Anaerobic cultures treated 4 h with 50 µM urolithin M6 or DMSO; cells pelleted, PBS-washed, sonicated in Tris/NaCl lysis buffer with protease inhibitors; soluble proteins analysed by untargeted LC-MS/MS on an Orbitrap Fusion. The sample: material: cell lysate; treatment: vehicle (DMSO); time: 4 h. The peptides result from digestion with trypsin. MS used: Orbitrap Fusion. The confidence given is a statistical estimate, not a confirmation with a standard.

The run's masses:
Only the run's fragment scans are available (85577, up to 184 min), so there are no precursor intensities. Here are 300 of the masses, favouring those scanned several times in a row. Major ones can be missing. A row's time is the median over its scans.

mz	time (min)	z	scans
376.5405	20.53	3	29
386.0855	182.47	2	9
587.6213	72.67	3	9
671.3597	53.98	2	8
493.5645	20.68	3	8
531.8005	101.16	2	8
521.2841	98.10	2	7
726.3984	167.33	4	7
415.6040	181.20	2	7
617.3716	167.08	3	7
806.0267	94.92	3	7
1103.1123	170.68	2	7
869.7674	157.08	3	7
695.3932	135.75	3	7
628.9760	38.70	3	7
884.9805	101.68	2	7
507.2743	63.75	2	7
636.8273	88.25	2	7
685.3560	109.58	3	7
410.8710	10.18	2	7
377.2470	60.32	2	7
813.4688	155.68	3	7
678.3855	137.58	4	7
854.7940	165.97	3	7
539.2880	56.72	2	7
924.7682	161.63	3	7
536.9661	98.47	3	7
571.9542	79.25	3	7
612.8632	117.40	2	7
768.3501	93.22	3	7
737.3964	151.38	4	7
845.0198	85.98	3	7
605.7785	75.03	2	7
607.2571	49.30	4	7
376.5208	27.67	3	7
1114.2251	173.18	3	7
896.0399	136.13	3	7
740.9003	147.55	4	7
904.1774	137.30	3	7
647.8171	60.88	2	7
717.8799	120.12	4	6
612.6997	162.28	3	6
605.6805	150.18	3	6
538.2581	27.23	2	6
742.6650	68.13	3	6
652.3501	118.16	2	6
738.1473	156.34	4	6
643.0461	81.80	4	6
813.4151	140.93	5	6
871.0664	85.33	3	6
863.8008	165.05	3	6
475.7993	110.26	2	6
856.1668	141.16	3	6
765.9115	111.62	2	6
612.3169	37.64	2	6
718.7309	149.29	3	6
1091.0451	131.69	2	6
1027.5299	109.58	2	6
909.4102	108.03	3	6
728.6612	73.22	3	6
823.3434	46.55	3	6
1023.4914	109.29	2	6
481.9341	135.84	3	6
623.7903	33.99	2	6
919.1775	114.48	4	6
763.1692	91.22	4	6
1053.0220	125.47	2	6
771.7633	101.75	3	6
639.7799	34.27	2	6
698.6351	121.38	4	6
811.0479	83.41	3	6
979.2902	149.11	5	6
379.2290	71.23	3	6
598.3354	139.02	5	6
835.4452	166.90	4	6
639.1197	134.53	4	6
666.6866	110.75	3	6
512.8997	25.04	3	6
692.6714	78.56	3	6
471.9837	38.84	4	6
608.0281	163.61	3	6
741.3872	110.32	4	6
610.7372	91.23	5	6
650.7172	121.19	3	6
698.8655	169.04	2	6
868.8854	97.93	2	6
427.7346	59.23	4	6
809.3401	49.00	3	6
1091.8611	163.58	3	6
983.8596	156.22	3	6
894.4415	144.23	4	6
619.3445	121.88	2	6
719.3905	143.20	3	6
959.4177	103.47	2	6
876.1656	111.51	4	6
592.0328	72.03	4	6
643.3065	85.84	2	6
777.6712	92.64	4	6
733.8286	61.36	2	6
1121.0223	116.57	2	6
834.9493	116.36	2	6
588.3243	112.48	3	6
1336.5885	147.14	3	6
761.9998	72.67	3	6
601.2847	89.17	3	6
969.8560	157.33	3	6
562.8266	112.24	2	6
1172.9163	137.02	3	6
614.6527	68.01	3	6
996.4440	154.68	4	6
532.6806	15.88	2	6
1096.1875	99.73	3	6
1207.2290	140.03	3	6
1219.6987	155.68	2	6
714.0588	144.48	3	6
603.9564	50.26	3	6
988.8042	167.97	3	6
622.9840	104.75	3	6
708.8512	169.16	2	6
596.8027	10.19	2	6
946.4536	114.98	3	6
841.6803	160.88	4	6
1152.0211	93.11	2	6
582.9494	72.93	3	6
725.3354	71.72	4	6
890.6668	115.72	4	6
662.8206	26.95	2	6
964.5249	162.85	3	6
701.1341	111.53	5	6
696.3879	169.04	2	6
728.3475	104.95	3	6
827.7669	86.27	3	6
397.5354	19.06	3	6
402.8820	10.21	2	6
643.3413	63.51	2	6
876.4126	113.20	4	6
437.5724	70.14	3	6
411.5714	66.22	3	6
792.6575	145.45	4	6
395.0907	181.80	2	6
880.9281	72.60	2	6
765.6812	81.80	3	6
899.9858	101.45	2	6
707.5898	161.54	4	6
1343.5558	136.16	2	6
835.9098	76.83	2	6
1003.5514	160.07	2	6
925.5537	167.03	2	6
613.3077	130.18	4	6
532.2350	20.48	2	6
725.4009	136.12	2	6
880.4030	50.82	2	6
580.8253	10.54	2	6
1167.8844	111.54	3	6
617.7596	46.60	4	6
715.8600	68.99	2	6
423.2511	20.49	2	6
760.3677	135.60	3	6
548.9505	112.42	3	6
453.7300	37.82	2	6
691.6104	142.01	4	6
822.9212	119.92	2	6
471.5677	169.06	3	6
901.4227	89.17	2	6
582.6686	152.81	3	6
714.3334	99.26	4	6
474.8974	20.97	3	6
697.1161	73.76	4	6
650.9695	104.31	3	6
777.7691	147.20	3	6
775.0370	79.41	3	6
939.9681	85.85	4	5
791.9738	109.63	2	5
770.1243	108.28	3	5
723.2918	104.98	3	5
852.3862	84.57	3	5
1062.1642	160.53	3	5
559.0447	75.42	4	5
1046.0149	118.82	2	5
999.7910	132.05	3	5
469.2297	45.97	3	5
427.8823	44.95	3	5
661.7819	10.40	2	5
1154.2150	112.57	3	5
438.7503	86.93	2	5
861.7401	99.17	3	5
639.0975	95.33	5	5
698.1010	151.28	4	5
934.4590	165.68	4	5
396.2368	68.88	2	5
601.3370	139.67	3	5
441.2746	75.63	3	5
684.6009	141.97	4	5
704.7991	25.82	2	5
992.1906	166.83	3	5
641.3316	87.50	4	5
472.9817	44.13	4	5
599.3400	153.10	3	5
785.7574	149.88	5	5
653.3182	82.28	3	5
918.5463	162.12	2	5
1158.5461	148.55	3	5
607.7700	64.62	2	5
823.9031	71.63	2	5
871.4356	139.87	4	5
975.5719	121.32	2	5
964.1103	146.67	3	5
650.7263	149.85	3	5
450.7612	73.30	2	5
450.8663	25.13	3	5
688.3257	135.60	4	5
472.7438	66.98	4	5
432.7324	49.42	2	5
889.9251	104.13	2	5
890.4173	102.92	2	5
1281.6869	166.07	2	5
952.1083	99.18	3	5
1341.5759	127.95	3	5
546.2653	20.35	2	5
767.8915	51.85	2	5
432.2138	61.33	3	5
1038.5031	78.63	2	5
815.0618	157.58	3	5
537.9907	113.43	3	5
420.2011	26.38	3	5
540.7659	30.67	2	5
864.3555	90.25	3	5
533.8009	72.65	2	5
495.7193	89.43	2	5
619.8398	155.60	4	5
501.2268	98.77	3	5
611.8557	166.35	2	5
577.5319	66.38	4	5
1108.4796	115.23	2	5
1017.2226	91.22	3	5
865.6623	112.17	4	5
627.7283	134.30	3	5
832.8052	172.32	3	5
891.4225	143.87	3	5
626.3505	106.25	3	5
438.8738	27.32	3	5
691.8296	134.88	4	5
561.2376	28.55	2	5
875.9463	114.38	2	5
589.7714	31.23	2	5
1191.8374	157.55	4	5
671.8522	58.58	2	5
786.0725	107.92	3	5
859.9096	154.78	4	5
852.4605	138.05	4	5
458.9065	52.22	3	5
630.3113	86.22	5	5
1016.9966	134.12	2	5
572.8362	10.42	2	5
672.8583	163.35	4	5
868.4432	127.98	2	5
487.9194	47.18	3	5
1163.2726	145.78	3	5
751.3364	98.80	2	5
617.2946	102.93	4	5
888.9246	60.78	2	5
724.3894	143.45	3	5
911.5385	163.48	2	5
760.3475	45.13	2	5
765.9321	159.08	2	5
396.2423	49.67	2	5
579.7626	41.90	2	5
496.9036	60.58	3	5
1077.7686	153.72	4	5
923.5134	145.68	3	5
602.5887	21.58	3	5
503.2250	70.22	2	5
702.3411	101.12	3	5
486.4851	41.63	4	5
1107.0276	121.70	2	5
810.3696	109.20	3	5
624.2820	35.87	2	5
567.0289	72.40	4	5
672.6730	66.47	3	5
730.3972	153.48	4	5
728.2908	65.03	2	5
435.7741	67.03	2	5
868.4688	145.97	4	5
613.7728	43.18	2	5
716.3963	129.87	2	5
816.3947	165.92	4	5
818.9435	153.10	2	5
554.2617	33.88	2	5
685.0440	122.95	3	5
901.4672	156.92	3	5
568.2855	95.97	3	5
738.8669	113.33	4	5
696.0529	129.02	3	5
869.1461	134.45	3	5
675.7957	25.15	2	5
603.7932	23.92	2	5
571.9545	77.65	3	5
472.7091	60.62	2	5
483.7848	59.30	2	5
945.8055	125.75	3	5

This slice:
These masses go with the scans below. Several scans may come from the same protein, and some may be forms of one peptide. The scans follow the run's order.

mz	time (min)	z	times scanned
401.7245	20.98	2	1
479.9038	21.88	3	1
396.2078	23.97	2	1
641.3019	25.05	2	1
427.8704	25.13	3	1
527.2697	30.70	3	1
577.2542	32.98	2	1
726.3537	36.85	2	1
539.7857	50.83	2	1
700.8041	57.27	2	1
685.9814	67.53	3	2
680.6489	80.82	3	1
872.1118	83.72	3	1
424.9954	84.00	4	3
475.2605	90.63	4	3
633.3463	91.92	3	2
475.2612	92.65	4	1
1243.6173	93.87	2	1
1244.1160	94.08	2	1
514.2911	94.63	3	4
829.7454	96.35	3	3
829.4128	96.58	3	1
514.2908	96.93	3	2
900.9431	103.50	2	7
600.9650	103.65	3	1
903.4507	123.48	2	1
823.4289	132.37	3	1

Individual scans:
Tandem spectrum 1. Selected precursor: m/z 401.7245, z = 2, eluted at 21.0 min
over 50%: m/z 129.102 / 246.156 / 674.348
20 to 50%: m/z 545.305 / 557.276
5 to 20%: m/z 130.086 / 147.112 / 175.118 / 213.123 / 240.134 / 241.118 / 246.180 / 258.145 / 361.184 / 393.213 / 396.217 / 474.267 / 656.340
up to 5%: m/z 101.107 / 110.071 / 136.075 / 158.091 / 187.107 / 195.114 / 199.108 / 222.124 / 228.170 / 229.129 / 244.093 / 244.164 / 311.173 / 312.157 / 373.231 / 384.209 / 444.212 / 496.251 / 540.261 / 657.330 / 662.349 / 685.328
Candidate: KEAIDAR (0.99)
Source protein: Chaperone protein DnaK (dnaK, A0A3E2VLI7, Enterocloster citroniae)
Matched peaks:
101.107 → a1
158.091 → y1-NH3
175.118 → y1
213.123 → b4-NH3²⁺
229.129 → y2-NH3
240.134 → b2-H2O
241.118 → b2-NH3
246.156 → y2
258.145 → b2
311.173 → b3-H2O
312.157 → b3-NH3
361.184 → y3
393.213 → p-NH3²⁺
474.267 → y4
545.305 → y5
656.340 → y6-H2O
674.348 → y6

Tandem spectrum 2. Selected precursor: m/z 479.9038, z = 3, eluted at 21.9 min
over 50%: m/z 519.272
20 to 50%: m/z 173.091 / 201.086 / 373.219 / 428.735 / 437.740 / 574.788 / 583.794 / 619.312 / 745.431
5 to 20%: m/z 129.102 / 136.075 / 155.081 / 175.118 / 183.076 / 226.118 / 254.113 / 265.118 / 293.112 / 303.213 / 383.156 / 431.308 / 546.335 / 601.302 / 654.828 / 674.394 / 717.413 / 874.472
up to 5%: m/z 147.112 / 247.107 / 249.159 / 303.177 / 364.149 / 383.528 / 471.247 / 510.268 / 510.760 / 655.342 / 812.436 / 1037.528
Candidate: EAAEYEAQDKKR (0.99)
Source protein: Chaperone protein DnaK (dnaK, A0A3E2VLI7, Enterocloster citroniae)
Matched peaks:
136.075 → Y immonium
173.091 → a2
175.118 → y1
183.076 → b2-H2O
201.086 → b2
254.113 → b3-H2O
265.118 → int. EY-CO
293.112 → int. EY
303.213 → y2
364.149 → int. AEY
373.219 → y6²⁺
383.156 → b4-H2O
428.735 → y7-H2O²⁺
431.308 → y3
437.740 → y7²⁺
510.268 → y8-H2O²⁺
510.760 → y8-NH3²⁺
519.272 → y8²⁺
546.335 → y4
574.788 → y9-H2O²⁺
583.794 → y9²⁺
619.312 → y10²⁺
654.828 → y11²⁺
674.394 → y5
745.431 → y6
874.472 → y7
1037.528 → y8

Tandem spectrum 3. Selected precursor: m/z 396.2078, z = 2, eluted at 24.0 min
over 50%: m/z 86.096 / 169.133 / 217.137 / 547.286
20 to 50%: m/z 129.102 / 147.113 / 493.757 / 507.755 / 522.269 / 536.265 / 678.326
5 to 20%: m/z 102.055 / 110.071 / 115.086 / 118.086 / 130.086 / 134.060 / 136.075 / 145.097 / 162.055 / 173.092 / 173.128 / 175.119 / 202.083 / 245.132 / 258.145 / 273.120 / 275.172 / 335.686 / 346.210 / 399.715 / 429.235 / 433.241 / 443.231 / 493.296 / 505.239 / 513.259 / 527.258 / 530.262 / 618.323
Candidate: LMNSAQK (0.99)
Source protein: Chaperone protein DnaK (dnaK, A0A3E2VLI7, Enterocloster citroniae)
Matched peaks:
86.096 → L/I immonium
129.102 → y1-H2O
130.086 → y1-NH3
147.113 → y1
202.083 → int. NS
217.137 → a2
245.132 → b2
258.145 → y2-NH3
273.120 → int. NSA
275.172 → y2
346.210 → y3
433.241 → y4
530.262 → y5-NH3
547.286 → y5
678.326 → y6

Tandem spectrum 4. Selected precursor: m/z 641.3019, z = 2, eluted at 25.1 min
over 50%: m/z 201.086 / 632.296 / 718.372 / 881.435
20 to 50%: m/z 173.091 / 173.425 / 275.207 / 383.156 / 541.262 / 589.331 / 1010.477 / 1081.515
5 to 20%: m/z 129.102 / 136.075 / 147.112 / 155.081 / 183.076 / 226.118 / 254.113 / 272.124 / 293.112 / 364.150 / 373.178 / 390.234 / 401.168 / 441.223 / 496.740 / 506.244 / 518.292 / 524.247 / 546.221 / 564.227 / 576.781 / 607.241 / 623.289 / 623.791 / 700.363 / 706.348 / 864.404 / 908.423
Against scan 2, this peptide measures about 156.10 Da lighter. The peaks in common include scan 2's b2. Moved by the same mass: that scan's y2 to 147.112 (y1 here), y3 to 275.207 (y2 here), y4 to 390.234 (y3 here), y5 to 518.292 (y4 here), y6 to 589.331 (y5 here).
Candidate: EAAEYEAQDKK (0.99)
Source protein: Chaperone protein DnaK (dnaK, A0A3E2VLI7, Enterocloster citroniae)
Matched peaks:
129.102 → y1-H2O
136.075 → Y immonium
147.112 → y1
173.091 → a2
183.076 → b2-H2O
201.086 → b2
254.113 → b3-H2O
272.124 → b3
275.207 → y2
293.112 → int. EY
364.150 → int. AEY
383.156 → b4-H2O
390.234 → y3
401.168 → b4
441.223 → y7²⁺
496.740 → y8-H2O²⁺
518.292 → y4
541.262 → y9²⁺
546.221 → b5-H2O
564.227 → b5
576.781 → y10²⁺
589.331 → y5
632.296 → p-H2O²⁺
700.363 → y6-H2O
718.372 → y6
864.404 → y7-NH3
881.435 → y7
1010.477 → y8
1081.515 → y9

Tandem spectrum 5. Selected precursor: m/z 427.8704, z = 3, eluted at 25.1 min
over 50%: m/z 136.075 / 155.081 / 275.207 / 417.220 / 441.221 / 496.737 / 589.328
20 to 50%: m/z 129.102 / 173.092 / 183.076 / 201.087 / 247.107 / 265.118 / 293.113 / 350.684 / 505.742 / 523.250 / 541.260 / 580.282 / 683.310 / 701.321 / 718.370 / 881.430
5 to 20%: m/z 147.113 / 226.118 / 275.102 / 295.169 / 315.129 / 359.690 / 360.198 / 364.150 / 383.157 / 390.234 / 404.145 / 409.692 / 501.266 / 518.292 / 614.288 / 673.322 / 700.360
The same neutral mass as scan 4, in a different charge state and at about the same time. The peaks in common include that scan's y2, y3, y4, y5, y6, y7, y7²⁺ and y9²⁺.
Candidate: EAAEYEAQDKK (0.99)
Source protein: Chaperone protein DnaK (dnaK, A0A3E2VLI7, Enterocloster citroniae)
Matched peaks:
129.102 → y1-H2O
136.075 → Y immonium
147.113 → y1
173.092 → a2
183.076 → b2-H2O
201.087 → b2
265.118 → int. EY-CO
275.102 → int. EY-H2O
275.207 → y2
293.113 → int. EY
295.169 → y5²⁺
315.129 → int. AQD
350.684 → y6-H2O²⁺
359.690 → y6²⁺
364.150 → int. AEY
383.157 → b4-H2O
390.234 → y3
441.221 → y7²⁺
496.737 → y8-H2O²⁺
501.266 → y4-NH3
505.742 → y8²⁺
518.292 → y4
541.260 → y9²⁺
589.328 → y5
700.360 → y6-H2O
718.370 → y6
881.430 → y7

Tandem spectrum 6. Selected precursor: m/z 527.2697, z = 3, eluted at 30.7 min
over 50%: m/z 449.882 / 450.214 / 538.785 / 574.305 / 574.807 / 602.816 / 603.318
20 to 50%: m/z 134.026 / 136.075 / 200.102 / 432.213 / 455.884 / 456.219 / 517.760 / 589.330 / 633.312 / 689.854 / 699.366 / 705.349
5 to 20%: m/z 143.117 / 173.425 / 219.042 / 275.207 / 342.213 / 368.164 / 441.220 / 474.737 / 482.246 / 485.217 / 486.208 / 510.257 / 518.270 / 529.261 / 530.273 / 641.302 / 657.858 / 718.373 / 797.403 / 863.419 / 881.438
Compared with scan 5, this peptide measures about 298.20 Da heavier. Recurring here: scan 5's y2, y5, y6, y7 and y7²⁺.
Candidate: AVKEAAEYEAQDKK (0.90)
Source protein: Chaperone protein DnaK (dnaK, A0A3E2VLI7, Enterocloster citroniae)
Matched peaks:
136.075 → Y immonium
143.117 → a2
275.207 → y2
432.213 → y7-H2O²⁺
441.220 → y7²⁺
589.330 → y5
641.302 → y11²⁺
699.366 → b7
705.349 → y12²⁺
718.373 → y6
863.419 → y7-H2O
881.438 → y7

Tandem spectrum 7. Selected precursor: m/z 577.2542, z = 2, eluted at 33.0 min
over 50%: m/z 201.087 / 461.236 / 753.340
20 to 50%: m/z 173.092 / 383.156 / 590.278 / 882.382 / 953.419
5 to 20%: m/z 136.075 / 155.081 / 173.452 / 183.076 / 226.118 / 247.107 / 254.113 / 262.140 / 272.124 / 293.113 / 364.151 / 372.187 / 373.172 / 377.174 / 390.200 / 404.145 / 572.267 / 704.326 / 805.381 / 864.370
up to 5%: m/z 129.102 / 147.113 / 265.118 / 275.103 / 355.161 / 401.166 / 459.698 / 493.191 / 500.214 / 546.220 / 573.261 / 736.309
Against scan 4, this peptide measures about 128.10 Da lighter. Shared peaks include that scan's b2, b3, b4 and y1. Shifted by that mass: scan 4's y3 to 262.140 (y2 here), y4 to 390.200 (y3 here), y5 to 461.236 (y4 here), y6 to 590.278 (y5 here), y7 to 753.340 (y6 here).
Candidate: EAAEYEAQDK (0.99)
Source protein: Chaperone protein DnaK (dnaK, A0A3E2VLI7, Enterocloster citroniae)
Matched peaks:
129.102 → y1-H2O
136.075 → Y immonium
147.113 → y1
173.092 → a2
183.076 → b2-H2O
201.087 → b2
254.113 → b3-H2O
262.140 → y2
265.118 → int. EY-CO
272.124 → b3
275.103 → int. EY-H2O
293.113 → int. EY
364.151 → int. AEY
372.187 → y3-H2O
373.172 → y3-NH3
377.174 → y6²⁺
383.156 → b4-H2O
390.200 → y3
401.166 → b4
461.236 → y4
493.191 → int. AEYE
546.220 → b5-H2O
572.267 → y5-H2O
590.278 → y5
736.309 → y6-NH3
753.340 → y6
864.370 → y7-H2O
882.382 → y7
953.419 → y8

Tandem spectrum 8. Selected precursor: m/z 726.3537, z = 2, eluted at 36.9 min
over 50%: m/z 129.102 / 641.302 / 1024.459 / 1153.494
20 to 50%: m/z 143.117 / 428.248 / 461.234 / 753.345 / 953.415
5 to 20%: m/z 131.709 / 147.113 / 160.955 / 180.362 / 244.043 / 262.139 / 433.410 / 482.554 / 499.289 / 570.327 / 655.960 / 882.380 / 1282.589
Against scan 6, the neutral mass is about 128.09 Da lighter. Moved by the same mass, divided by the ion's charge: that scan's y2 to 147.113 (y1 here), y5 to 461.234 (y4 here), y7 to 753.345 (y6 here), y12²⁺ to 641.302 (y11²⁺ here).
Candidate: AVKEAAEYEAQDK (0.99)
Source protein: Chaperone protein DnaK (dnaK, A0A3E2VLI7, Enterocloster citroniae)
Matched peaks:
129.102 → y1-H2O
143.117 → a2
147.113 → y1
262.139 → y2
428.248 → b4
461.234 → y4
499.289 → b5
570.327 → b6
641.302 → y11²⁺
753.345 → y6
882.380 → y7
953.415 → y8
1024.459 → y9
1153.494 → y10

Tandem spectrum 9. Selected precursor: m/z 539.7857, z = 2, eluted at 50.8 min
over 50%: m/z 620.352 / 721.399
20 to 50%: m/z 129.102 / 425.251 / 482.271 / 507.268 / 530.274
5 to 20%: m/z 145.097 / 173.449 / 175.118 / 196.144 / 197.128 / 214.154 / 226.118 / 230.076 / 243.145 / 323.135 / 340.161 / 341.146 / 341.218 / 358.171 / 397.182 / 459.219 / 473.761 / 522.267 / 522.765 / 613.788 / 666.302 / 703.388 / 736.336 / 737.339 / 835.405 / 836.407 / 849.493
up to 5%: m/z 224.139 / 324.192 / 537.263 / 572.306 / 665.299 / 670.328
Candidate: DNKTLGQFR (0.99)
Source protein: Chaperone protein DnaK (dnaK, A0A3E2VLI7, Enterocloster citroniae)
Matched peaks:
175.118 → y1
230.076 → b2
243.145 → int. NK
340.161 → b3-H2O
341.146 → b3-NH3
358.171 → b3
425.251 → y7²⁺
459.219 → b4
473.761 → y8-NH3²⁺
482.271 → y8²⁺
507.268 → y4
572.306 → b5
620.352 → y5
703.388 → y6-H2O
721.399 → y6
849.493 → y7

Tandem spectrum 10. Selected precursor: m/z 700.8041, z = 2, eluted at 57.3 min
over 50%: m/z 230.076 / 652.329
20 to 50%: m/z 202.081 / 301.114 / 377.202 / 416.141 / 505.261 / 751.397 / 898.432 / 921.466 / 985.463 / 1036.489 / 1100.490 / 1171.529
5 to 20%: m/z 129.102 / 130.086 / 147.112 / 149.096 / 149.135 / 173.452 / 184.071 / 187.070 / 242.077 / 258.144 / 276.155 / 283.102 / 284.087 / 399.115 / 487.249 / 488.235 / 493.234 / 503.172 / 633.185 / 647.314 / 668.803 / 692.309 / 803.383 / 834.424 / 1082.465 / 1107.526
Candidate: NDADSM(ox)VFQTEK (0.99)
Source protein: Chaperone protein DnaK (dnaK, A0A3E2VLI7, Enterocloster citroniae)
Matched peaks:
129.102 → y1-H2O
130.086 → y1-NH3
147.112 → y1
187.070 → int. DA
202.081 → a2
230.076 → b2
258.144 → y2-H2O
276.155 → y2
283.102 → b3-H2O
284.087 → b3-NH3
301.114 → b3
377.202 → y3
399.115 → b4-NH3
416.141 → b4
487.249 → y4-H2O
488.235 → y4-NH3
493.234 → y8²⁺
503.172 → b5
505.261 → y4
633.185 → b6-NH3
652.329 → y5
668.803 → p-CH4SO²⁺
751.397 → y6
898.432 → y7
921.466 → y8-CH4SO
985.463 → y8
1036.489 → y9-CH4SO
1100.490 → y9
1107.526 → y10-CH4SO
1171.529 → y10

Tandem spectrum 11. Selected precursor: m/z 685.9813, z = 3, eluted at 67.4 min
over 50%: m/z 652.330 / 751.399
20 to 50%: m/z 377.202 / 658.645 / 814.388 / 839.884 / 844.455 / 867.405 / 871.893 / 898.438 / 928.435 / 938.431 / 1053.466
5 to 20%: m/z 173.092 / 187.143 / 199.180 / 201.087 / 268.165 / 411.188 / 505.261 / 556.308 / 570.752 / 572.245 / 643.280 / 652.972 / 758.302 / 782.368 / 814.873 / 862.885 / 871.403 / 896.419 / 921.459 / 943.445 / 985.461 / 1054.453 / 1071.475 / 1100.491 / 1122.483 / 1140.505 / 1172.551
Compared with scan 10, the neutral mass is about 655.33 Da heavier. Recurring here: scan 10's y3, y4, y5, y6, y7, y8 and y9. Moved by the same mass: that scan's b4 to 1071.475 (b10 here).
Candidate: EAIDARNDADSM(ox)VFQTEK (0.99)
Source protein: Chaperone protein DnaK (dnaK, A0A3E2VLI7, Enterocloster citroniae)
Matched peaks:
173.092 → a2
201.087 → b2
377.202 → y3
411.188 → b4-H2O
505.261 → y4
570.752 → b11-H2O²⁺
652.330 → y5
751.399 → y6
814.388 → y14²⁺
839.884 → y15-CH4SO²⁺
862.885 → y15-H2O²⁺
867.405 → b8-H2O
871.893 → y15²⁺
898.438 → y7
928.435 → y16²⁺
938.431 → b9-H2O
985.461 → y8
1053.466 → b10-H2O
1054.453 → b10-NH3
1071.475 → b10
1100.491 → y9
1140.505 → b11-H2O

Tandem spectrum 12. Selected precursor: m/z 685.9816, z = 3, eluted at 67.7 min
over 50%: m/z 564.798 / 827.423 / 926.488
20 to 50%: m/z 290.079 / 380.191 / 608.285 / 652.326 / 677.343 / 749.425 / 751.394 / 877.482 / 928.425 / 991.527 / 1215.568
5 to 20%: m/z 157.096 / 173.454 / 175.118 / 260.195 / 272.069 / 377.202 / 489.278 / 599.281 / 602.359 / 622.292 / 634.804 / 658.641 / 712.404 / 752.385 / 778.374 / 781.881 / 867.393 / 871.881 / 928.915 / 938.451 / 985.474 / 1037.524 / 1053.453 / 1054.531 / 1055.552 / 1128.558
The same precursor as scan 11 and at about the same time. Recurring here: that scan's y3, y5, y6, y15²⁺ and y16²⁺.
Candidate: EAIDARNDADSM(ox)VFQTEK (0.90)
Source protein: Chaperone protein DnaK (dnaK, A0A3E2VLI7, Enterocloster citroniae)
Matched peaks:
377.202 → y3
652.326 → y5
751.394 → y6
867.393 → b8-H2O
871.881 → y15²⁺
928.425 → y16²⁺
1053.453 → b10-H2O
Looks chimeric with: LEHNQFISINR (2+), giving y1 175.118, b3 380.191, y4 489.278, y5 602.359, b5 622.292, y6 749.425, y7 877.482, y8 991.527

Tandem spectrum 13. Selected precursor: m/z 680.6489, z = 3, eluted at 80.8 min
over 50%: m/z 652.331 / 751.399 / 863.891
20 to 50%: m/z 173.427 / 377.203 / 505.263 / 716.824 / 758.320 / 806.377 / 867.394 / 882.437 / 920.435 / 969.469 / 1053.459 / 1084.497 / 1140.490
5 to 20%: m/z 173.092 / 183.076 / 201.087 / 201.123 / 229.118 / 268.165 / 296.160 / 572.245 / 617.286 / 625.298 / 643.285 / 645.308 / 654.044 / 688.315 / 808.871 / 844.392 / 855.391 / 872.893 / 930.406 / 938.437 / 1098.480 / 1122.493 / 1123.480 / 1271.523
Compared with scan 11, this peptide measures about 16.00 Da lighter. The peaks in common include scan 11's b2, y3, y4, y5 and y6. Moved by the same mass, divided by the ion's charge: that scan's y7 to 882.437, y8 to 969.469, y9 to 1084.497, y14²⁺ to 806.377, y15²⁺ to 863.891.
Candidate: EAIDARNDADSMVFQTEK (0.99)
Source protein: Chaperone protein DnaK (dnaK, A0A3E2VLI7, Enterocloster citroniae)
Matched peaks:
173.092 → a2
183.076 → b2-H2O
201.087 → b2
201.123 → int. ID-CO
229.118 → int. ID
296.160 → b3-H2O
377.203 → y3
505.263 → y4
652.331 → y5
751.399 → y6
806.377 → y14²⁺
863.891 → y15²⁺
867.394 → b8-H2O
882.437 → y7
920.435 → y16²⁺
938.437 → b9-H2O
969.469 → y8
1053.459 → b10-H2O
1084.497 → y9
1140.490 → b11-H2O
1271.523 → b12-H2O

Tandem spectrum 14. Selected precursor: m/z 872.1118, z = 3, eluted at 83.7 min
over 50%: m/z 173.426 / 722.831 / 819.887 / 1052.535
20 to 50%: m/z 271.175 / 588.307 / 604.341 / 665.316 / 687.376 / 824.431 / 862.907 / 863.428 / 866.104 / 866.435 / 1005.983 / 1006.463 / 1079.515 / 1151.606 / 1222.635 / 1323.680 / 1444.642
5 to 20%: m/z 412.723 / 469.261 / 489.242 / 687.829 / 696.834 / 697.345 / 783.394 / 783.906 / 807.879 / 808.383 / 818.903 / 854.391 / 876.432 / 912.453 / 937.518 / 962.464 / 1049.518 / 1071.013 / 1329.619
Candidate: KSQIFSTAADNQTAVDIHVVQGER (0.99)
Source protein: Chaperone protein DnaK (dnaK, A0A3E2VLI7, Enterocloster citroniae)
Matched peaks:
412.723 → y7²⁺
469.261 → y8²⁺
489.242 → y4
588.307 → y5
604.341 → b5
687.376 → y6
687.829 → b13-H2O²⁺
696.834 → b13²⁺
783.394 → y14²⁺
824.431 → y7
866.104 → p-H2O³⁺
866.435 → p-NH3³⁺
876.432 → y16²⁺
937.518 → y8
962.464 → y18²⁺
1005.983 → y19²⁺
1049.518 → b10
1052.535 → y9
1071.013 → y20-NH3²⁺
1079.515 → y20²⁺
1151.606 → y10
1222.635 → y11
1323.680 → y12

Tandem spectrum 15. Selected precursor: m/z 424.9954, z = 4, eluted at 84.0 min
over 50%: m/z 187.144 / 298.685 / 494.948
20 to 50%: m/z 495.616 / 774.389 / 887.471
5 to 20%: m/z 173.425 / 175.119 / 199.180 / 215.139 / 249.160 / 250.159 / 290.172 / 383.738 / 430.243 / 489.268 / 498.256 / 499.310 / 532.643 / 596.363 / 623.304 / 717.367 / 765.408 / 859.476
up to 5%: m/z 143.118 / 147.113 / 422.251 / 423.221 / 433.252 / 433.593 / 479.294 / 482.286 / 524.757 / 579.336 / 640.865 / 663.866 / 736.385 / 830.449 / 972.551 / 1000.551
Candidate: TLGQFRLDGIPPARR (0.99)
Source protein: Chaperone protein DnaK (dnaK, A0A3E2VLI7, Enterocloster citroniae)
Matched peaks:
175.119 → y1
187.144 → a2
215.139 → b2
250.159 → y4²⁺
290.172 → y5-NH3²⁺
298.685 → y5²⁺
383.738 → y7²⁺
422.251 → int. PPAR
433.252 → y11³⁺
482.286 → y4-NH3
494.948 → y13³⁺
499.310 → y4
532.643 → y14³⁺
579.336 → y5-NH3
596.363 → y5
640.865 → y11-NH3²⁺

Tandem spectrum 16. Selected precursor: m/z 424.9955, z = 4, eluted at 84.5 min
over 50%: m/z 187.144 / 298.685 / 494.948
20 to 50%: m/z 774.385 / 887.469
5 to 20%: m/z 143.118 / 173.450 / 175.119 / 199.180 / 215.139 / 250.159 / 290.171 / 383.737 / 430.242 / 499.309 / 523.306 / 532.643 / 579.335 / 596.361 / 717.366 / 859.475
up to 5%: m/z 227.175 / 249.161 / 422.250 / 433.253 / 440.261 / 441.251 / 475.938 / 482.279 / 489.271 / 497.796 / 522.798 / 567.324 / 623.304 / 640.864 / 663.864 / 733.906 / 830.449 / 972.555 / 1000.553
The same precursor as scan 15. Recurring here: scan 15's y4, y4²⁺, y5, y5²⁺, y7²⁺, y11³⁺, y13³⁺ and y14³⁺.
Candidate: TLGQFRLDGIPPARR (0.99)
Source protein: Chaperone protein DnaK (dnaK, A0A3E2VLI7, Enterocloster citroniae)
Matched peaks:
175.119 → y1
187.144 → a2
215.139 → b2
250.159 → y4²⁺
290.171 → y5-NH3²⁺
298.685 → y5²⁺
383.737 → y7²⁺
422.250 → int. PPAR
433.253 → y11³⁺
441.251 → y8²⁺
475.938 → y12³⁺
482.279 → y4-NH3
494.948 → y13³⁺
497.796 → y9²⁺
499.309 → y4
532.643 → y14³⁺
567.324 → y10-NH3²⁺
579.335 → y5-NH3
596.361 → y5
640.864 → y11-NH3²⁺

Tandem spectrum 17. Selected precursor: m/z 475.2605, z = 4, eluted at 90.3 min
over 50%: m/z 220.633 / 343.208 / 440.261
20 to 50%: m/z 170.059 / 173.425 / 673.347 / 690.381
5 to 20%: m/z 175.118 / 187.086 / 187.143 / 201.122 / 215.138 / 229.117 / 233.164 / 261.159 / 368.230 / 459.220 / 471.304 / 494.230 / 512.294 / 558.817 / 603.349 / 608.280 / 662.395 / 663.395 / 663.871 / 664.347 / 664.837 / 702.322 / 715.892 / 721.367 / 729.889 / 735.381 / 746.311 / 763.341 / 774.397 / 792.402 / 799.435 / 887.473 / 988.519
Candidate: DNKTLGQFRLDGIPPAR (0.90)
Source protein: Chaperone protein DnaK (dnaK, A0A3E2VLI7, Enterocloster citroniae)
Matched peaks:
175.118 → y1
187.143 → int. TL-CO
201.122 → int. LD-CO
215.138 → int. TL
220.633 → y4²⁺
229.117 → int. LD
343.208 → y3
440.261 → y4
459.220 → b4
663.871 → y12²⁺
664.347 → b12-H2O²⁺
664.837 → b12-NH3²⁺
673.347 → b12²⁺
729.889 → b13²⁺

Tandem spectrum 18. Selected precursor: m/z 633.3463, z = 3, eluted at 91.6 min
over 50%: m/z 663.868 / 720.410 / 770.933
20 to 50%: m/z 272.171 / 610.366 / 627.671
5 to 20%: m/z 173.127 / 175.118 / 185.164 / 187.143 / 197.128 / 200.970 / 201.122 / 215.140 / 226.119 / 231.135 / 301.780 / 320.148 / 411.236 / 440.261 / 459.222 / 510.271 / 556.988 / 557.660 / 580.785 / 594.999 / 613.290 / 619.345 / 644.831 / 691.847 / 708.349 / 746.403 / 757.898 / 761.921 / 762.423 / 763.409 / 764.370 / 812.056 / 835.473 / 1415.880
The same neutral mass as scan 17, at another charge. The peaks in common include that scan's b4, y1, y4 and y12²⁺.
Candidate: DNKTLGQFRLDGIPPAR (0.90)
Source protein: Chaperone protein DnaK (dnaK, A0A3E2VLI7, Enterocloster citroniae)
Matched peaks:
175.118 → y1
187.143 → int. TL-CO
197.128 → int. TL-H2O
215.140 → int. TL
440.261 → y4
459.222 → b4
556.988 → y15³⁺
594.999 → y16³⁺
610.366 → y6
627.671 → p-NH3³⁺
644.831 → b11²⁺
663.868 → y12²⁺
720.410 → y13²⁺
761.921 → y14-H2O²⁺
762.423 → y14-NH3²⁺
770.933 → y14²⁺

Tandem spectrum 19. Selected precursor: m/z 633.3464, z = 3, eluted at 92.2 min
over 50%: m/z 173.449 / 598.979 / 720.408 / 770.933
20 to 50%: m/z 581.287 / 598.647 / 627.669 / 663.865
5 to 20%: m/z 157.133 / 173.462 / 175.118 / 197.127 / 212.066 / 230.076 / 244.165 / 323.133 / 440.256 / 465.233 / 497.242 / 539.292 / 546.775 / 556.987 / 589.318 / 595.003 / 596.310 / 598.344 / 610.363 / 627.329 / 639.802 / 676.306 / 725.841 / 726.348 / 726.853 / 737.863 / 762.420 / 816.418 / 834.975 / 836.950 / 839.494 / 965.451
Same precursor as scan 18. Recurring here: that scan's y1, y4, y6, y12²⁺, y13²⁺, y14²⁺, y15³⁺ and y16³⁺.
Candidate: DNKTLGQFRLDGIPPAR (0.90)
Source protein: Chaperone protein DnaK (dnaK, A0A3E2VLI7, Enterocloster citroniae)
Matched peaks:
175.118 → y1
212.066 → b2-H2O
230.076 → b2
440.256 → y4
556.987 → y15³⁺
595.003 → y16³⁺
610.363 → y6
627.669 → p-NH3³⁺
663.865 → y12²⁺
720.408 → y13²⁺
762.420 → y14-NH3²⁺
770.933 → y14²⁺
834.975 → y15²⁺

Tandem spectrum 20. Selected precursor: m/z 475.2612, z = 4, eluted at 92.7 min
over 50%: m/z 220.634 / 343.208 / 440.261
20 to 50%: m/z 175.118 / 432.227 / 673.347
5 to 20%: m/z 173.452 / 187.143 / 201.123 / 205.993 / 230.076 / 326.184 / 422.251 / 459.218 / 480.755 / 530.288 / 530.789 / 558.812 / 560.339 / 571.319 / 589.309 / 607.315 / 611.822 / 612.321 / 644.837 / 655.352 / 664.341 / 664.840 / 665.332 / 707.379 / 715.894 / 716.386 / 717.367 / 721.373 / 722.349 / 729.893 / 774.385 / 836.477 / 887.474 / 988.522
Same neutral mass as scan 18, in a different charge state. The peaks in common include that scan's b4, b11²⁺, y1 and y4.
Candidate: DNKTLGQFRLDGIPPAR (0.99)
Source protein: Chaperone protein DnaK (dnaK, A0A3E2VLI7, Enterocloster citroniae)
Matched peaks:
175.118 → y1
220.634 → y4²⁺
230.076 → b2
326.184 → y3-NH3
343.208 → y3
422.251 → y4-H2O
440.261 → y4
459.218 → b4
530.789 → b9²⁺
571.319 → y10²⁺
644.837 → b11²⁺
655.352 → y12-NH3²⁺
664.341 → b12-H2O²⁺
664.840 → b12-NH3²⁺
673.347 → b12²⁺
707.379 → y7-H2O
721.373 → b13-NH3²⁺
729.893 → b13²⁺

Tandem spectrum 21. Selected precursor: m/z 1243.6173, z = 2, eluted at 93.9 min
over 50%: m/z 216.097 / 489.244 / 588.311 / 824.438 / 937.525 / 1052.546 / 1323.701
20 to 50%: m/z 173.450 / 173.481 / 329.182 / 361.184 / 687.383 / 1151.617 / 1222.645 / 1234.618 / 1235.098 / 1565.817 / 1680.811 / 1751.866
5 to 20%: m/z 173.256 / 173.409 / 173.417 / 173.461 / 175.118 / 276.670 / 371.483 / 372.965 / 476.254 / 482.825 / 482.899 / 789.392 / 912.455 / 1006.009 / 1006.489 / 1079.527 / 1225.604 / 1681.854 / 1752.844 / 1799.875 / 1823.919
Relative to scan 14, this peptide measures about 128.09 Da lighter. Recurring here: that scan's y6, y7, y8, y9, y10, y11, y12 and y20²⁺. Moved by the same mass: that scan's b5 to 476.254 (b4 here).
Candidate: SQIFSTAADNQTAVDIHVVQGER (0.99)
Source protein: Chaperone protein DnaK (dnaK, A0A3E2VLI7, Enterocloster citroniae)
Matched peaks:
175.118 → y1
216.097 → b2
329.182 → b3
361.184 → y3
476.254 → b4
489.244 → y4
588.311 → y5
687.383 → y6
789.392 → b8-NH3
824.438 → y7
937.525 → y8
1006.009 → y19²⁺
1052.546 → y9
1079.527 → y20²⁺
1151.617 → y10
1222.645 → y11
1234.618 → p-H2O²⁺
1235.098 → p-NH3²⁺
1323.701 → y12
1565.817 → y14
1680.811 → y15
1751.866 → y16
1799.875 → b17

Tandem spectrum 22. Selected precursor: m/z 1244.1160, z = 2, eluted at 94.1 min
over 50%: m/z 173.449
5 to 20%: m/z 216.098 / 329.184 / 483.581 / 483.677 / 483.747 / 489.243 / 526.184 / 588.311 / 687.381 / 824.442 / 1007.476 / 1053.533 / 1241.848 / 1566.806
Candidate: SQIFSTAADNQTAVDIHVVQGER picked at isotope +1 (0.85)
Source protein: Chaperone protein DnaK (dnaK, A0A3E2VLI7, Enterocloster citroniae)
Matched peaks:
216.098 → b2
329.184 → b3
489.243 → y4
588.311 → y5
687.381 → y6
824.442 → y7

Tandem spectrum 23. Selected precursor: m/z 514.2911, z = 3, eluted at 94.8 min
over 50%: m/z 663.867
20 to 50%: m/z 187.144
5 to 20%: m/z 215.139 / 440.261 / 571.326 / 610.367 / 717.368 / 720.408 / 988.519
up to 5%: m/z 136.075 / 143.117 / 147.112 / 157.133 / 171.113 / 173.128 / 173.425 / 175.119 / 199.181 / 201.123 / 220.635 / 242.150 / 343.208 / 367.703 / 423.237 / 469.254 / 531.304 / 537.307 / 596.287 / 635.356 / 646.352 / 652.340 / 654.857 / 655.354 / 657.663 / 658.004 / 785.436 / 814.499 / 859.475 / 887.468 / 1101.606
Relative to scan 15, the neutral mass is about 156.10 Da lighter. Shared peaks include scan 15's b2 and y1. Shifted by that mass, divided by the ion's charge: that scan's y4 to 343.208 (y3 here), y5 to 440.261 (y4 here), y5²⁺ to 220.635 (y4²⁺ here).
Candidate: TLGQFRLDGIPPAR (0.99)
Source protein: Chaperone protein DnaK (dnaK, A0A3E2VLI7, Enterocloster citroniae)
Matched peaks:
143.117 → int. LG-CO
171.113 → int. LG
175.119 → y1
187.144 → a2
215.139 → b2
220.635 → y4²⁺
343.208 → y3
423.237 → y4-NH3
440.261 → y4
571.326 → y10²⁺
610.367 → y6
635.356 → y11²⁺
654.857 → y12-H2O²⁺
655.354 → y12-NH3²⁺
663.867 → y12²⁺
720.408 → y13²⁺
988.519 → b9
1101.606 → b10

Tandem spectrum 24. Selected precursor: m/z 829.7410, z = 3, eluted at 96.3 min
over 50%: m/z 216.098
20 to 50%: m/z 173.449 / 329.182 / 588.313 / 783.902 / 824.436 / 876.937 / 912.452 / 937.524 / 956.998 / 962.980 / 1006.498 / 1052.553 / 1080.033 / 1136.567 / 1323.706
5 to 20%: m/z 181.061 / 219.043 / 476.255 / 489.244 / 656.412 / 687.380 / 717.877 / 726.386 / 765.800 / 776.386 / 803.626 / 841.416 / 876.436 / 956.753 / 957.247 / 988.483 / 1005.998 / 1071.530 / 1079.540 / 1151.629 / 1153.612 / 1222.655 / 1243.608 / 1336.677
Against scan 21, the neutral mass is about 0.98 Da heavier. Recurring here: that scan's y5, y6, y7, y8, y9, y10, y11 and y12. Shifted by that mass, divided by the ion's charge: scan 21's y19²⁺ to 1006.498, y20²⁺ to 1080.033.
Candidate: SQIFSTAADN(deam)QTAVDIHVVQGER (0.98)
Source protein: Chaperone protein DnaK (dnaK, A0A3E2VLI7, Enterocloster citroniae)
Matched peaks:
216.098 → b2
329.182 → b3
476.255 → b4
489.244 → y4
588.313 → y5
687.380 → y6
717.877 → y13-NH3²⁺
726.386 → y13²⁺
783.902 → y14²⁺
824.436 → y7
841.416 → y15²⁺
876.937 → y16²⁺
912.452 → y17²⁺
937.524 → y8
962.980 → y18²⁺
1006.498 → y19²⁺
1052.553 → y9
1071.530 → y20-NH3²⁺
1080.033 → y20²⁺
1136.567 → y21²⁺
1151.629 → y10
1222.655 → y11
1323.706 → y12

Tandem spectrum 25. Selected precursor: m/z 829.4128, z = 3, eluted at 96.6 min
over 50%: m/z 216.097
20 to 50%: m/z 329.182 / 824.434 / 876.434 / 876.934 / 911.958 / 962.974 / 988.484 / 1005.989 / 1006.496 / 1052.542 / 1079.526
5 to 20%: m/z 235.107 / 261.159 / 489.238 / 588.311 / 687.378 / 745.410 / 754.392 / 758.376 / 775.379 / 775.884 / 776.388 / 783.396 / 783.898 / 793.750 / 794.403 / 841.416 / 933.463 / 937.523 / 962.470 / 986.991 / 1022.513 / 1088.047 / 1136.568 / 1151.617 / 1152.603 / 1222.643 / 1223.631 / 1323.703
Same neutral mass as scan 21, in a different charge state, but 3 min later. Recurring here: scan 21's y7, y8, y9, y10, y11, y12, y19²⁺ and y20²⁺.
Candidate: SQIFSTAADNQTAVDIHVVQGER (0.99)
Source protein: Chaperone protein DnaK (dnaK, A0A3E2VLI7, Enterocloster citroniae)
Matched peaks:
216.097 → b2
235.107 → int. FS
261.159 → int. IF
329.182 → b3
489.238 → y4
588.311 → y5
687.378 → y6
783.396 → y14²⁺
783.898 → y14²⁺+i
824.434 → y7
876.434 → y16²⁺
876.934 → y16²⁺+i
911.958 → y17²⁺
937.523 → y8
962.470 → y18²⁺
962.974 → y18²⁺+i
1005.989 → y19²⁺
1006.496 → y19²⁺+i
1052.542 → y9
1079.526 → y20²⁺
1151.617 → y10
1222.643 → y11
1323.703 → y12

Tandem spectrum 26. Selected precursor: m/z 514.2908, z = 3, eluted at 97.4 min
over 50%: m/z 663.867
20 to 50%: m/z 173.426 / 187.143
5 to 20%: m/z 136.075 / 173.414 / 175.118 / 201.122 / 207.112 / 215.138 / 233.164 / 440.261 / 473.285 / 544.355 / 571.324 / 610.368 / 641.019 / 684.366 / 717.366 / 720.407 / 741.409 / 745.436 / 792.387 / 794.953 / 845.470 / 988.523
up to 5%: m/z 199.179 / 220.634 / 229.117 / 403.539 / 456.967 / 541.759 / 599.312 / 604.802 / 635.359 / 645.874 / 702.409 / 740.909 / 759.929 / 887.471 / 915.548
The same precursor as scan 23, but 3 min later. Recurring here: scan 23's y1, y4, y4²⁺, y6, y10²⁺, y11²⁺, y12²⁺ and y13²⁺.
Candidate: TLGQFRLDGIPPAR (0.99)
Source protein: Chaperone protein DnaK (dnaK, A0A3E2VLI7, Enterocloster citroniae)
Matched peaks:
175.118 → y1
187.143 → a2
201.122 → int. LD-CO
215.138 → b2
220.634 → y4²⁺
229.117 → int. LD
440.261 → y4
571.324 → y10²⁺
610.368 → y6
635.359 → y11²⁺
663.867 → y12²⁺
720.407 → y13²⁺
988.523 → b9

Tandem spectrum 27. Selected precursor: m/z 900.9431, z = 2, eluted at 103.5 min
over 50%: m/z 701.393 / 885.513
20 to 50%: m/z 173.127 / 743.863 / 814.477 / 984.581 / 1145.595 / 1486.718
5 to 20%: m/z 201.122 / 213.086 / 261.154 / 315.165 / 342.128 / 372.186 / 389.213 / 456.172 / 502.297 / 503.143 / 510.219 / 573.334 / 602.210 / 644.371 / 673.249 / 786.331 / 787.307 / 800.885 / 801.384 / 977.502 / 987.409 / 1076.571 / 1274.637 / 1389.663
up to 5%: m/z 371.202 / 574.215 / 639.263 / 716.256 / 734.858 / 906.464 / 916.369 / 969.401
Candidate: SLNPDEC[+58.0055]VAIGAAIQGGK (0.90)
Source protein: Chaperone protein DnaK (dnaK, A0A3E2VLI7, Enterocloster citroniae)
Matched peaks:
173.127 → a2
201.122 → b2
213.086 → int. PD
261.154 → y3
315.165 → b3
342.128 → int. PDE
371.202 → y4-H2O
372.186 → y4-NH3
389.213 → y4
456.172 → int. NPDE
502.297 → y5
503.143 → int. PDEC[+58.0055]
510.219 → b5-NH3
573.334 → y6
602.210 → int. PDEC[+58.0055]V
639.263 → b6-NH3
644.371 → y7
673.249 → int. PDEC[+58.0055]VA
701.393 → y8
734.858 → y15-H2O²⁺
743.863 → y15²⁺
800.885 → y16²⁺
801.384 → y16²⁺+i
814.477 → y9
885.513 → y10
916.369 → b8
969.401 → b9-H2O
984.581 → y11
987.409 → b9
1145.595 → y12
1274.637 → y13
1389.663 → y14
1486.718 → y15

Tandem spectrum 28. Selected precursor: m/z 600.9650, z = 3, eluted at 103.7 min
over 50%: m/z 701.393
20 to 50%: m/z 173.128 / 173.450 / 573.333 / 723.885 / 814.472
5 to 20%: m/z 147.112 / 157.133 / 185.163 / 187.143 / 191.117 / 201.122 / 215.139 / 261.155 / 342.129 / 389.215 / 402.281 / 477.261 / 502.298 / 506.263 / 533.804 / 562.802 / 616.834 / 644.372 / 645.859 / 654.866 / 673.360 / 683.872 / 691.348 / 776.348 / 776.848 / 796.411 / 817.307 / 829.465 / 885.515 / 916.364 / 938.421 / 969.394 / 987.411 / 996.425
Same neutral mass as scan 27, at another charge and at about the same time. Recurring here: scan 27's y3, y4, y5, y6, y7, y8, y9 and y10.
Candidate: SLNPDEC[+58.0055]VAIGAAIQGGK (0.90)
Source protein: Chaperone protein DnaK (dnaK, A0A3E2VLI7, Enterocloster citroniae)
Matched peaks:
147.112 → y1
173.128 → a2
201.122 → b2
261.155 → y3
342.129 → int. PDE
389.215 → y4
502.298 → y5
573.333 → y6
644.372 → y7
701.393 → y8
814.472 → y9
817.307 → b7
885.515 → y10
916.364 → b8
969.394 → b9-H2O
987.411 → b9

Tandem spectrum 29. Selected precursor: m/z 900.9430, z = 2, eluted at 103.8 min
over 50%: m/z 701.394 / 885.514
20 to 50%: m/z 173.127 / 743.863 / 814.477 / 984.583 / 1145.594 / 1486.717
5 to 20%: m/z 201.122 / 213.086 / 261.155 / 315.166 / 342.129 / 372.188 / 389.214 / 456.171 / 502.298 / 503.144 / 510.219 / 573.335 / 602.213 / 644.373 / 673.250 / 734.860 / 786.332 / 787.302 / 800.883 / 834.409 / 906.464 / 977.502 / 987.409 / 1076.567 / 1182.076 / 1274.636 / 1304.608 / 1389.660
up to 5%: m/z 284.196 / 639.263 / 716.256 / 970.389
The same precursor as scan 27 and at about the same time. Shared peaks include that scan's y10, y11, y12, y13, y14, y15, y15²⁺ and y16²⁺.
Candidate: SLNPDEC[+58.0055]VAIGAAIQGGK (0.90)
Source protein: Chaperone protein DnaK (dnaK, A0A3E2VLI7, Enterocloster citroniae)
Matched peaks:
173.127 → a2
201.122 → b2
213.086 → int. PD
261.155 → y3
284.196 → int. VAI
315.166 → b3
342.129 → int. PDE
372.188 → y4-NH3
389.214 → y4
456.171 → int. NPDE
502.298 → y5
503.144 → int. PDEC[+58.0055]
510.219 → b5-NH3
573.335 → y6
602.213 → int. PDEC[+58.0055]V
639.263 → b6-NH3
644.373 → y7
673.250 → int. PDEC[+58.0055]VA
701.394 → y8
734.860 → y15-H2O²⁺
743.863 → y15²⁺
800.883 → y16²⁺
814.477 → y9
885.514 → y10
970.389 → b9-NH3
984.583 → y11
987.409 → b9
1145.594 → y12
1274.636 → y13
1389.660 → y14
1486.717 → y15

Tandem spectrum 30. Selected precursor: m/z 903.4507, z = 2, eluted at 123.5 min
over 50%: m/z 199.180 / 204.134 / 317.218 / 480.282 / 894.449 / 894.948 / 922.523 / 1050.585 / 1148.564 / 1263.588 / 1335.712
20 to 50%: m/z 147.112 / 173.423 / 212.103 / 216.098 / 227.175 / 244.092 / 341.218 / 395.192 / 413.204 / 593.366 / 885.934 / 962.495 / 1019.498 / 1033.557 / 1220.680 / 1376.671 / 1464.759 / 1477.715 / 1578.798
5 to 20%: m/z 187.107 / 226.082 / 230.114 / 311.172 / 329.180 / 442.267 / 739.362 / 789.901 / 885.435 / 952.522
Candidate: unknown

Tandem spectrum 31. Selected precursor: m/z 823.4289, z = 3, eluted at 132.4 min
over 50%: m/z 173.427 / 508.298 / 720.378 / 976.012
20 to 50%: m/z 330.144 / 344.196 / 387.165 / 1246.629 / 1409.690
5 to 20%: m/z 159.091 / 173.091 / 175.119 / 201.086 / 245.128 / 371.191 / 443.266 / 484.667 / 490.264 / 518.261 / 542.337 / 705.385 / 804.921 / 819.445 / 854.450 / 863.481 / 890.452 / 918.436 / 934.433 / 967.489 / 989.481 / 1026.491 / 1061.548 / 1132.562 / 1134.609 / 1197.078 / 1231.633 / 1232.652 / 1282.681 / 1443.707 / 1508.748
Candidate: EAFGLPFVVVYGQNQVPDPVHR (0.90)
Source protein: GTP cyclohydrolase 1 type 2 homolog (CLOSTASPAR_05495, C0D897, [Clostridium] asparagiforme)
Matched peaks:
173.091 → a2
175.119 → y1
201.086 → b2
245.128 → int. PF
330.144 → b3-H2O
344.196 → int. PFV
387.165 → b4-H2O
443.266 → int. PFVV
490.264 → a5
508.298 → y4
518.261 → b5
542.337 → int. PFVVV
720.378 → y6
819.445 → y7
976.012 → y17²⁺
1061.548 → y9
1246.629 → y11
1409.690 → y12
1508.748 → y13

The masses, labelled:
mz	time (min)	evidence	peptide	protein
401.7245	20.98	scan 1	KEAIDAR	dnaK
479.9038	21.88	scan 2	EAAEYEAQDKKR	dnaK
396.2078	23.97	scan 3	LMNSAQK	dnaK
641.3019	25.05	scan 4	EAAEYEAQDKK	dnaK
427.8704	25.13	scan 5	EAAEYEAQDKK	dnaK
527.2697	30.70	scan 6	AVKEAAEYEAQDKK	dnaK
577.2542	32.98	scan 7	EAAEYEAQDK	dnaK
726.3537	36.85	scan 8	AVKEAAEYEAQDK	dnaK
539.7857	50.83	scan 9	DNKTLGQFR	dnaK
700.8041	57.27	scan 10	NDADSM(ox)VFQTEK	dnaK
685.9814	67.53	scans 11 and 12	EAIDARNDADSM(ox)VFQTEK	dnaK
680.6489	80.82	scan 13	EAIDARNDADSMVFQTEK	dnaK
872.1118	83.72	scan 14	KSQIFSTAADNQTAVDIHVVQGER	dnaK
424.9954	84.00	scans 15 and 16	TLGQFRLDGIPPARR	dnaK
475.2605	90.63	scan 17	DNKTLGQFRLDGIPPAR	dnaK
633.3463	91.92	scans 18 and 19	DNKTLGQFRLDGIPPAR	dnaK
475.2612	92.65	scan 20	DNKTLGQFRLDGIPPAR	dnaK
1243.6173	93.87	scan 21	SQIFSTAADNQTAVDIHVVQGER	dnaK
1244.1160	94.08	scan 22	SQIFSTAADNQTAVDIHVVQGER picked at isotope +1	dnaK
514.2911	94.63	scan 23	TLGQFRLDGIPPAR	dnaK
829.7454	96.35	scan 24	SQIFSTAADN(deam)QTAVDIHVVQGER	dnaK
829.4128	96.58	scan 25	SQIFSTAADNQTAVDIHVVQGER	dnaK
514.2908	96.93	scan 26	TLGQFRLDGIPPAR	dnaK
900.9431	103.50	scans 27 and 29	SLNPDEC[+58.0055]VAIGAAIQGGK	dnaK
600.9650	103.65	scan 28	SLNPDEC[+58.0055]VAIGAAIQGGK	dnaK
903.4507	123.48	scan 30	unlabelled	-
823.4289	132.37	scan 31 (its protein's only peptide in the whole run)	EAFGLPFVVVYGQNQVPDPVHR	GTP cyclohydrolase 1 type 2 homolog (C0D897) (rests on one peptide)

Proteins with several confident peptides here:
- Scans 1, 2, 3, 4, 5, 6, 7, 8, 9, 10, 11, 12, 13, 14, 15, 16, 17, 18, 19, 20, 21, 22, 23, 24, 25, 26, 27, 28 and 29: 16 peptides of Chaperone protein DnaK (dnaK, A0A3E2VLI7, Enterocloster citroniae). These scans cover residues 335-352, 395-418, 423-440, 488-521 and 572-578 of its 620 residues.